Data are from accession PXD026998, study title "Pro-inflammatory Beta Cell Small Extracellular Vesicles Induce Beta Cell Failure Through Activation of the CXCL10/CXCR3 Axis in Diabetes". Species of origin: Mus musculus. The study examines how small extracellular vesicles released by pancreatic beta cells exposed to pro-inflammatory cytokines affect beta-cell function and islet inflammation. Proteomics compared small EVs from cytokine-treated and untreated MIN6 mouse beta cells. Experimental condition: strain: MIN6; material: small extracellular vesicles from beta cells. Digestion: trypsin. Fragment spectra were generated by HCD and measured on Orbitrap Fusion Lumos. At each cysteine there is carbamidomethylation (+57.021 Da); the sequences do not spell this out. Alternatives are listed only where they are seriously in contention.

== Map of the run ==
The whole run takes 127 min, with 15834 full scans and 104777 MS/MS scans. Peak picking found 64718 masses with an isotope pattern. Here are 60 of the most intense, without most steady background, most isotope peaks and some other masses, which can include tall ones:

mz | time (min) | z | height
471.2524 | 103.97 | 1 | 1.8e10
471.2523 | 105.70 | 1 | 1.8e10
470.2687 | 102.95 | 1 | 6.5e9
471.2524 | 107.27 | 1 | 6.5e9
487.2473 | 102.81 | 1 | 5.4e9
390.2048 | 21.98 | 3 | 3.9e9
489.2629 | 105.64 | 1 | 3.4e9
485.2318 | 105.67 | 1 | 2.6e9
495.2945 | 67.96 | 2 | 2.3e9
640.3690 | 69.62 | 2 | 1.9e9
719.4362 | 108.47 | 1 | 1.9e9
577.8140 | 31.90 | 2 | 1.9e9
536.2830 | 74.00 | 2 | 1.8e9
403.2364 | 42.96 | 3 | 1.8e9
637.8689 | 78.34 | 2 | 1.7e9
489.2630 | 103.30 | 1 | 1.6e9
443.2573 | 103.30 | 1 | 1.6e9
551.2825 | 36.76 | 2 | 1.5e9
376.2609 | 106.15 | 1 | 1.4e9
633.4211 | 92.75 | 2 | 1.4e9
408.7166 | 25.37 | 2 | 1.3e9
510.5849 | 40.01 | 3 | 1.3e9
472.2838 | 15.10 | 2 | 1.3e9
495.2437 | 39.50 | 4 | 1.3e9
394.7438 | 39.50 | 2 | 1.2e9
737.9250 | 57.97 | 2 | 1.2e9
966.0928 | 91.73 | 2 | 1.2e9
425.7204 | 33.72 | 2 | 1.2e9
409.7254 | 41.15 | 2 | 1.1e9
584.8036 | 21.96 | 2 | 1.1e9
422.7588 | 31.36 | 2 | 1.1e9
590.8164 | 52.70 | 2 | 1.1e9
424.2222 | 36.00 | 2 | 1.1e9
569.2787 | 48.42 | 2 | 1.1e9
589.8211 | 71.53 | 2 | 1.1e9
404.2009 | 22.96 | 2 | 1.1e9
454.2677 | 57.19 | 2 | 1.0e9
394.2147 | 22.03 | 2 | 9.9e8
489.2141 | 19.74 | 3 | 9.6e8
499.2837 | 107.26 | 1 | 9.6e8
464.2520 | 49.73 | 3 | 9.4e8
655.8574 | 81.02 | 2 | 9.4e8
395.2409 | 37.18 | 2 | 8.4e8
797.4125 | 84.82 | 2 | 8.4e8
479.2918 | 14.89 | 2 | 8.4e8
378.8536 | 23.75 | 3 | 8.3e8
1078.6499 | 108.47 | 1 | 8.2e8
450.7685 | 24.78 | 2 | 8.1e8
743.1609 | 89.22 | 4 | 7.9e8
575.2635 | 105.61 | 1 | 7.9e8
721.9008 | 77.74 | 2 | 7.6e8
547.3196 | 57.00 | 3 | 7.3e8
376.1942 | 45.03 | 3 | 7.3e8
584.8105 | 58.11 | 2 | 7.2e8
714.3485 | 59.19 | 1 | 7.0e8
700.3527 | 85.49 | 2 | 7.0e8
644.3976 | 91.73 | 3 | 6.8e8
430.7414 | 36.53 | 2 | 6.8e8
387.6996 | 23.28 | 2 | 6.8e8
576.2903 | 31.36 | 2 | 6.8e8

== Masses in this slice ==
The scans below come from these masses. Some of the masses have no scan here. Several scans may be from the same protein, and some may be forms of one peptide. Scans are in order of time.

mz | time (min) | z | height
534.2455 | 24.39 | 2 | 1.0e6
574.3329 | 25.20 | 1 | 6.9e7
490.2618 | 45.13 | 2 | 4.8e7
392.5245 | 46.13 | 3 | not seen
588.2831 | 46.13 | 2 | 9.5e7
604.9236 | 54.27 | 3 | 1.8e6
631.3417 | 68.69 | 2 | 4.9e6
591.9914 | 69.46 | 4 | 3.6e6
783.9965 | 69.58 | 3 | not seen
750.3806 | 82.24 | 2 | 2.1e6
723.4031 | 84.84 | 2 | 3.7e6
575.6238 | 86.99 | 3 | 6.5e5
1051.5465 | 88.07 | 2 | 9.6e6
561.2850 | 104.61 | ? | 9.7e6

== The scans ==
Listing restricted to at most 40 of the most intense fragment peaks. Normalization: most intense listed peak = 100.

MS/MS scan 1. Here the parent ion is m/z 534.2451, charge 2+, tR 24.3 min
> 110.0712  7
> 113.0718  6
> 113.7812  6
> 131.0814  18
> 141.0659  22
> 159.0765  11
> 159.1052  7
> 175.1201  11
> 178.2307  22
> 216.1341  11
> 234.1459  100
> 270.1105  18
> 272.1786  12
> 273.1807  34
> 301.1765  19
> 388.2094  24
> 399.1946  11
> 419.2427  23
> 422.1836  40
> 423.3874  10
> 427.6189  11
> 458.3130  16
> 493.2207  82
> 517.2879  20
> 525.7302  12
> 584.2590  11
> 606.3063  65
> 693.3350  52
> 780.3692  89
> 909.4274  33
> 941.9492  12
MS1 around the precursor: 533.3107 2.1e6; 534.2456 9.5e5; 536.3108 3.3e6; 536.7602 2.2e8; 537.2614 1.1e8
Candidate: GTESSLASCR
Match confidence: high
Other contenders: none
Protein: Galectin-3-binding protein (Lgals3bp, Q07797)
Assigned peaks: 131.0814: a2, 141.0659: b2-H2O, 159.0765: b2, 175.1201: y1, 270.1105: b3-H2O, 422.1836: y3, 493.2207: y4, 525.7302: parent-NH3++, 606.3063: y5, 693.3350: y6, 780.3692: y7

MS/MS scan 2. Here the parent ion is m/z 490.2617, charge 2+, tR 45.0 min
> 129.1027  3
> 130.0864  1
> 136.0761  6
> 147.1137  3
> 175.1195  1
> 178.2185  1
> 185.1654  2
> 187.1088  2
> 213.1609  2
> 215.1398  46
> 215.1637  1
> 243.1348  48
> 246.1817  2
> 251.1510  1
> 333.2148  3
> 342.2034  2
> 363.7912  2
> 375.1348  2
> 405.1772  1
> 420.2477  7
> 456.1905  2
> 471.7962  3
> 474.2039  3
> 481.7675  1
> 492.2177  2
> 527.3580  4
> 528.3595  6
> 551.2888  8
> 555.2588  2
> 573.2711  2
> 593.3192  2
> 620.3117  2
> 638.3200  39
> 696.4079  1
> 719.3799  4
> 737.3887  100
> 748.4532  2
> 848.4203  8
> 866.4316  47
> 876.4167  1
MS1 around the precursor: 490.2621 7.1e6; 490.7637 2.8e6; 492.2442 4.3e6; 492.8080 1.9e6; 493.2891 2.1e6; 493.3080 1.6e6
Candidate: IEVSMSSVK
Match confidence: high
Other contenders: none
Protein: Galectin-3-binding protein (Lgals3bp, Q07797)
Assigned peaks: 129.1027: y1-H2O, 130.0864: y1-NH3, 147.1137: y1, 187.1088: internal-VS, 215.1398: a2, 243.1348: b2, 246.1817: y2, 333.2148: y3, 342.2034: b3, 420.2477: y4, 551.2888: y5, 620.3117: y6-H2O, 638.3200: y6, 719.3799: y7-H2O, 737.3887: y7, 848.4203: y8-H2O, 866.4316: y8

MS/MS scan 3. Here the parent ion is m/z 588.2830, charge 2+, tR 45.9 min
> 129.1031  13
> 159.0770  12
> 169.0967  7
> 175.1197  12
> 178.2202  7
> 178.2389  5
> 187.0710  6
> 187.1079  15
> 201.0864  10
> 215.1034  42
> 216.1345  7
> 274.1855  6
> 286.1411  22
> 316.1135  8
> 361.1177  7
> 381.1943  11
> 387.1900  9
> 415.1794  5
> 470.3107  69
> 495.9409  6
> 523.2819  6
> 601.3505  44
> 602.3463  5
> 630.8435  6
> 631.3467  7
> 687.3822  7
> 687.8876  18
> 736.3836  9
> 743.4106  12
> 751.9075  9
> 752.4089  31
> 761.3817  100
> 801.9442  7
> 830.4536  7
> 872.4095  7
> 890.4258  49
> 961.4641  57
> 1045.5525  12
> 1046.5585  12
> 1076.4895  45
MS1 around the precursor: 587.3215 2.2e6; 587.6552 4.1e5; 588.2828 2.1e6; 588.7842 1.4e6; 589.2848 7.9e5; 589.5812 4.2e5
Candidate: VDAECMPVVR
Match confidence: high
Other contenders: none
Protein: Galectin-3-binding protein (Lgals3bp, Q07797)
Assigned peaks: 159.0770: internal-DA-CO, 175.1197: y1, 187.0710: internal-DA, 187.1079: a2, 201.0864: internal-AE, 215.1034: b2, 274.1855: y2, 286.1411: b3, 316.1135: internal-DAE, 361.1177: internal-AEC, 381.1943: y6++, 387.1900: a4, 415.1794: b4, 470.3107: y4, 601.3505: y5, 761.3817: y6, 872.4095: y7-H2O, 890.4258: y7, 961.4641: y8, 1076.4895: y9

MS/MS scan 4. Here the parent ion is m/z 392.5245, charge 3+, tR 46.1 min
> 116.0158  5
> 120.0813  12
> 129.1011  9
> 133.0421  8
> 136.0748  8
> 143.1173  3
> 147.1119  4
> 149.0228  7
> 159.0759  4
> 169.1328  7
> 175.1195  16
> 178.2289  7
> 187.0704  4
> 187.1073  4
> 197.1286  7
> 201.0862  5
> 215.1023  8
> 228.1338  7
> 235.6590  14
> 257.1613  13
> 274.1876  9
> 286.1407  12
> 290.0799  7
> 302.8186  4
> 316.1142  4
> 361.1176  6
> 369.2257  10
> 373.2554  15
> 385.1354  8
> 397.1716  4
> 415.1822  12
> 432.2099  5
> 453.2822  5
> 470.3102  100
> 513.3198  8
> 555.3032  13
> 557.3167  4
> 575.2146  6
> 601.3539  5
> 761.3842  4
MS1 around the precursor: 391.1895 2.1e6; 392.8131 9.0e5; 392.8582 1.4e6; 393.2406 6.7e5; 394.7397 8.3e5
The same neutral mass as scan 3, at another charge and at about the same time. The peaks in common include that scan's b2, b3, b4, y1, y2, y4, y5 and y6.
Candidate: VDAECMPVVR
Match confidence: high
Other contenders: none
Protein: Galectin-3-binding protein (Lgals3bp, Q07797)
Assigned peaks: 133.0421: Imm-C(cam), 159.0759: internal-DA-CO, 169.1328: internal-PV-CO, 175.1195: y1, 187.0704: internal-DA, 187.1073: a2, 197.1286: internal-PV, 201.0862: internal-AE, 215.1023: b2, 235.6590: y4++, 257.1613: y2-NH3, 274.1876: y2, 286.1407: b3, 290.0799: internal-EC, 316.1142: internal-DAE, 361.1176: internal-AEC, 373.2554: y3, 397.1716: b4-H2O, 415.1822: b4, 453.2822: y4-NH3, 470.3102: y4, 575.2146: b5, 601.3539: y5, 761.3842: y6

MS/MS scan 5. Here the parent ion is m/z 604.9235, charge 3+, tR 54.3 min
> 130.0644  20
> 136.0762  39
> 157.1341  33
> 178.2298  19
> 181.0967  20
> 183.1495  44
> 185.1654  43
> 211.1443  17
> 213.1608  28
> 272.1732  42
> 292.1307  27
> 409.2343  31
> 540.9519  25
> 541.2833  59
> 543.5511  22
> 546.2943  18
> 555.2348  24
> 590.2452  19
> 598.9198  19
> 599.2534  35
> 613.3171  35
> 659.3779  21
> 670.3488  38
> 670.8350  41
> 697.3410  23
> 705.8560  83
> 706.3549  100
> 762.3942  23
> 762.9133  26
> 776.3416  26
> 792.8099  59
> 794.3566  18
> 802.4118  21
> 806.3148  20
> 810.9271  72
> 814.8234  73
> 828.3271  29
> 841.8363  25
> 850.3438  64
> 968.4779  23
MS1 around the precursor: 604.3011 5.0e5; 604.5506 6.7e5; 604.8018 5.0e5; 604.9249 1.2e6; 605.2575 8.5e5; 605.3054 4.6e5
Candidate: LASAYGATELQDYCGR and a calcium ion in place of two protons (+37.947 Da), position not fixed by the fragments
Match confidence: very low
Other contenders: none
Protein: Galectin-3-binding protein (Lgals3bp, Q07797), if the peptide is right
Assigned peaks: 136.0762: Imm-Y, 157.1341: a2, 292.1307: internal-AYG, 543.5511: y14+++, 555.2348: y4, 598.9198: parent-H2O+++, 599.2534: parent-NH3+++, 806.3148: y14-NH3++, 814.8234: y14++, 841.8363: y15-NH3++, 850.3438: y15++

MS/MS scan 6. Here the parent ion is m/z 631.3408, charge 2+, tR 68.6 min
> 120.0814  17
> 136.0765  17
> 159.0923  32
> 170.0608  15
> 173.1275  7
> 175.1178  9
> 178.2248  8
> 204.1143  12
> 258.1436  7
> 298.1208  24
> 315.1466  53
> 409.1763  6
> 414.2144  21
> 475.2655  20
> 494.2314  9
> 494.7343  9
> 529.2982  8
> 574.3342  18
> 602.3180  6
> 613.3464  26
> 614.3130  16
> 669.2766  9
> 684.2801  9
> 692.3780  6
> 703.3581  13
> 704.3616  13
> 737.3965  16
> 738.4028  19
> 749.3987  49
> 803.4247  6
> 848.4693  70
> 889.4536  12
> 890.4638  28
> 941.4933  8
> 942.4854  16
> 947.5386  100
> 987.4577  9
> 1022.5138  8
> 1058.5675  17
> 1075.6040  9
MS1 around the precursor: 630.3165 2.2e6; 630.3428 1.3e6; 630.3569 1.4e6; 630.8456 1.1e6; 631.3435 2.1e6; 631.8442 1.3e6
Candidate: WQVVGSSVIMR
Match confidence: high
Other contenders: none
Protein: Galectin-3-binding protein (Lgals3bp, Q07797)
Assigned peaks: 159.0923: Imm-W, 175.1178: y1, 298.1208: b2-NH3, 315.1466: b2, 414.2144: b3, 529.2982: y10-H2O++, 692.3780: y6, 749.3987: y7, 848.4693: y8, 947.5386: y9, 1058.5675: y10-NH3, 1075.6040: y10

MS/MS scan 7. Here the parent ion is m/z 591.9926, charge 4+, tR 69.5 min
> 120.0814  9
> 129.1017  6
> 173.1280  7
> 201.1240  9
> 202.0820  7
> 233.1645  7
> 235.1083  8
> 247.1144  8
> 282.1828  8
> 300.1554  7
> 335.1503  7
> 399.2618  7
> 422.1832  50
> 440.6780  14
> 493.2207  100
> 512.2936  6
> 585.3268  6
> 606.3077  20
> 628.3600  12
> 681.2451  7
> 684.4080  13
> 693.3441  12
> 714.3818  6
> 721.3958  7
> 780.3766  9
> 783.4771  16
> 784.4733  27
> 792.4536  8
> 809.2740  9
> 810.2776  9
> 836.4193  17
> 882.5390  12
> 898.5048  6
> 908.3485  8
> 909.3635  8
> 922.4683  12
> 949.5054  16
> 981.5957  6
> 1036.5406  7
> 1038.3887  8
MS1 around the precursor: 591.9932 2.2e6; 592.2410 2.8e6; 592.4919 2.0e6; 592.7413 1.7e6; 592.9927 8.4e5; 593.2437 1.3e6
Candidate: GPIMLDEVECTGTESSLASCR, carrying an iron(III) ion in place of three protons (+52.911 Da) at an undetermined site
Match confidence: low
Other contenders: none
Protein: Galectin-3-binding protein (Lgals3bp, Q07797), if the peptide is right
Assigned peaks: 173.1280: internal-SL-CO, 201.1240: internal-SL, 247.1144: y4++, 335.1503: y2, 422.1832: y3, 493.2207: y4, 512.2936: b5, 606.3077: y5, 693.3441: y6, 780.3766: y7, 809.2740: b7, 908.3485: b8

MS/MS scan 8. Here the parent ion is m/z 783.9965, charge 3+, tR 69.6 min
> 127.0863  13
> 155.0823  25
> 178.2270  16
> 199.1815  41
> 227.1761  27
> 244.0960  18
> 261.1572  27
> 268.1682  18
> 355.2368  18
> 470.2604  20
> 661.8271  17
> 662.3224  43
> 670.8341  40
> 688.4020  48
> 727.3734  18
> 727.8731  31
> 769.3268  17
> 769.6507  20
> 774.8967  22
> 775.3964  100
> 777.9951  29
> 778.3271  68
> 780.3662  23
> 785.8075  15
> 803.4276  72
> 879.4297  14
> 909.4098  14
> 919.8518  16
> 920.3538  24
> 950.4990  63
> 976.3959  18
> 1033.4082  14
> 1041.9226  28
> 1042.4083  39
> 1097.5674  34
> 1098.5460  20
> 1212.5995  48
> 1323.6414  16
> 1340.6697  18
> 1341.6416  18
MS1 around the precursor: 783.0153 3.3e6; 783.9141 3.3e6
Candidate: GPIMLDEVECTGTESSLASCR with a calcium ion in place of two protons (+37.947 Da); the site is not settled
Match confidence: low
Other contenders: none
Protein: Galectin-3-binding protein (Lgals3bp, Q07797), if the peptide is right
Assigned peaks: 127.0863: a2, 155.0823: b2, 268.1682: b3, 777.9951: parent-H2O+++, 778.3271: parent-NH3+++, 780.3662: y7, 909.4098: y8, 919.8518: y16++, 920.3538: y16++ M+1, 976.3959: y17++, 1033.4082: y18-NH3++, 1041.9226: y18++

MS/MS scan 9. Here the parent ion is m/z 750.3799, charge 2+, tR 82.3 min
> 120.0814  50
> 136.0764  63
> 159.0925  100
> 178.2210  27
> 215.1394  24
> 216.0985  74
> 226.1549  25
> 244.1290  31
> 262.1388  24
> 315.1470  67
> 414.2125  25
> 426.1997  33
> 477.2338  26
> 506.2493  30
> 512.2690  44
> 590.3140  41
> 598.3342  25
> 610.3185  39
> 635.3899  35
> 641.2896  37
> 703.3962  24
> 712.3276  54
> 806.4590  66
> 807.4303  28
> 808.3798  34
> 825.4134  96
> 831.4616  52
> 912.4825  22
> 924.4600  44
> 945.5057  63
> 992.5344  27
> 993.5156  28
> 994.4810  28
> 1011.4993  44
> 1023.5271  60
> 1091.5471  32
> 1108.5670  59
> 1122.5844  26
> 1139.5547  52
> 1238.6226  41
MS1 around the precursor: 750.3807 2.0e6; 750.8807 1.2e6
Candidate: TNPEAQALWQVVGS
Match confidence: high
Other contenders: none
Protein: Galectin-3-binding protein (Lgals3bp, Q07797)
Assigned peaks: 159.0925: Imm-W, 216.0985: b2, 244.1290: y3-H2O, 262.1388: y3, 414.2125: internal-WQV, 426.1997: internal-PEAQ, 610.3185: internal-PEAQAL, 641.2896: b6, 712.3276: b7, 808.3798: b8-NH3, 825.4134: b8, 1011.4993: b9, 1139.5547: b10, 1238.6226: b11

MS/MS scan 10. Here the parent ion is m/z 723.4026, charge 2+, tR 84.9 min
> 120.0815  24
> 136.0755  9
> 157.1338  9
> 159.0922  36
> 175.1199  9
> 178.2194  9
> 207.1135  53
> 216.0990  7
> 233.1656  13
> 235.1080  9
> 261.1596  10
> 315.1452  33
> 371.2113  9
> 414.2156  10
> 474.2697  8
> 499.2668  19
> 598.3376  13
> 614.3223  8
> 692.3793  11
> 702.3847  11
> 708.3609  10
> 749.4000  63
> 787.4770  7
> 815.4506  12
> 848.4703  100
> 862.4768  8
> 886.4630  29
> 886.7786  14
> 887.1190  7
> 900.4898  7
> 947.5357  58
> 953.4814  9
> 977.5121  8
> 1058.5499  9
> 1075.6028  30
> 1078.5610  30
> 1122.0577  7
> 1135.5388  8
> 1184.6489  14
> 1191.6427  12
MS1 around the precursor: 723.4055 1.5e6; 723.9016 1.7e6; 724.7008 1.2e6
Compared with scan 6, the neutral mass is about 184.12 Da heavier. Shared peaks include scan 6's y1, y6, y7, y8, y9 and y10. Shifted by that mass: scan 6's b2 to 499.2668 (b4 here), b3 to 598.3376 (b5 here).
Candidate: ALWQVVGSSVIMR
Match confidence: high
Other contenders: none
Protein: Galectin-3-binding protein (Lgals3bp, Q07797)
Assigned peaks: 157.1338: a2, 159.0922: Imm-W, 175.1199: y1, 315.1452: internal-WQ, 371.2113: b3, 414.2156: internal-WQV, 474.2697: y9++, 499.2668: b4, 598.3376: b5, 692.3793: y6, 749.4000: y7, 848.4703: y8, 947.5357: y9, 1075.6028: y10

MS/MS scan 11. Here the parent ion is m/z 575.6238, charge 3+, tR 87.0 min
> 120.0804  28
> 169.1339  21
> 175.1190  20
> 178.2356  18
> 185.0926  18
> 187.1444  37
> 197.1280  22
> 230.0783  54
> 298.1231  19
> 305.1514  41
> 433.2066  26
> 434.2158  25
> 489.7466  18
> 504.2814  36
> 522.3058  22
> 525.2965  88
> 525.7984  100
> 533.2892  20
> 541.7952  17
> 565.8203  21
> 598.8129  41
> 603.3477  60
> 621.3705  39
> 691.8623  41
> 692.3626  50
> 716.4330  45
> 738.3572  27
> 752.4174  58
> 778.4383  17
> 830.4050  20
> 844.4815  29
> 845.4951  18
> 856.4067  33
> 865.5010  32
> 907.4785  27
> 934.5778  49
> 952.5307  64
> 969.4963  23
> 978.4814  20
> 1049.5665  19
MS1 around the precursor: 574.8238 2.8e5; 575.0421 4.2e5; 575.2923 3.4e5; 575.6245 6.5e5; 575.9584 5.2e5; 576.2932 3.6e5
Candidate: DNLWNLLDAHVVCR
Match confidence: high
Other contenders: none
Protein: Galectin-3-binding protein (Lgals3bp, Q07797)
Assigned peaks: 175.1190: y1, 230.0783: b2, 434.2158: y3, 533.2892: y4, 541.7952: y9++, 598.8129: y10++, 691.8623: y11++, 692.3626: y11++ M+1, 738.3572: b6-H2O, 856.4067: y7, 969.4963: y8

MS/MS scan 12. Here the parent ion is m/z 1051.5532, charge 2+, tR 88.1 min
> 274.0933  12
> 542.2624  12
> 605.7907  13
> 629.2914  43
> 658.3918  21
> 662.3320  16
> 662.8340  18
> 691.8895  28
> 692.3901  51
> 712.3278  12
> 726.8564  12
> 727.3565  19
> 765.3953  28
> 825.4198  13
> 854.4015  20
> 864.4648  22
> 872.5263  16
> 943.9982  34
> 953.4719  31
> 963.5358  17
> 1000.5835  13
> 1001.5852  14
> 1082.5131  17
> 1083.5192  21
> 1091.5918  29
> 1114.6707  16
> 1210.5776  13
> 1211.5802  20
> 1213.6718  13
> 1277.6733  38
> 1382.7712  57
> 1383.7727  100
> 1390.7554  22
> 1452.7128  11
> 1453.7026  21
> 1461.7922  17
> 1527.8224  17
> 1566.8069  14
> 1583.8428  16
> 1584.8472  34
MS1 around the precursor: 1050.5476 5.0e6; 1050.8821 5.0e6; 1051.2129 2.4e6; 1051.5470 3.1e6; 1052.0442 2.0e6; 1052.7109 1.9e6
Candidate: TNPEAQALWQVVGSSVIM(+15.99)R
Match confidence: fairly high
Other contenders: none
Protein: Galectin-3-binding protein (Lgals3bp, Q07797)
Assigned peaks: 712.3278: b7, 765.3953: y7, 825.4198: b8, 864.4648: y8, 943.9982: y17++, 963.5358: y9, 1091.5918: y10, 1213.6718: y11-CH4SO, 1277.6733: y11, 1390.7554: y12, 1461.7922: y13

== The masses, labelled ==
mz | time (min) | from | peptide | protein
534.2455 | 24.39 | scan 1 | GTESSLASCR | Lgals3bp
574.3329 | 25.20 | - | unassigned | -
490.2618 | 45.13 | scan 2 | IEVSMSSVK | Lgals3bp
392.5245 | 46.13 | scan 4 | VDAECMPVVR | Lgals3bp
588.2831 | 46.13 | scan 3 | VDAECMPVVR | Lgals3bp
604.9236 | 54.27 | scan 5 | LASAYGATELQDYCGR and a calcium ion in place of two protons (+37.947 Da), position not fixed by the fragments (only a guess) | Lgals3bp, if the peptide is right
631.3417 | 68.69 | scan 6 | WQVVGSSVIMR | Lgals3bp
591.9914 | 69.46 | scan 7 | GPIMLDEVECTGTESSLASCR with an iron(III) ion in place of three protons (+52.911 Da) (unlocalised) (only a guess) | Lgals3bp, if the peptide is right
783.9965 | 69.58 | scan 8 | GPIMLDEVECTGTESSLASCR, carrying a calcium ion in place of two protons (+37.947 Da) at an undetermined site (only a guess) | Lgals3bp, if the peptide is right
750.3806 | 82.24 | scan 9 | TNPEAQALWQVVGS | Lgals3bp
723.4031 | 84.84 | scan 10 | ALWQVVGSSVIMR | Lgals3bp
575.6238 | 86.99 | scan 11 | DNLWNLLDAHVVCR | Lgals3bp
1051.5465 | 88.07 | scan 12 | TNPEAQALWQVVGSSVIM(+15.99)R | Lgals3bp
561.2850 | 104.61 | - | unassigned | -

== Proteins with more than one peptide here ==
- Scans 1, 2, 3, 4, 6, 9, 10, 11 and 12: 8 peptides of Galectin-3-binding protein (Lgals3bp, Q07797). These scans cover residues 50-63, 95-104, 178-206 and 217-225 of its 577 residues. Scans 5, 7 and 8 may belong here too.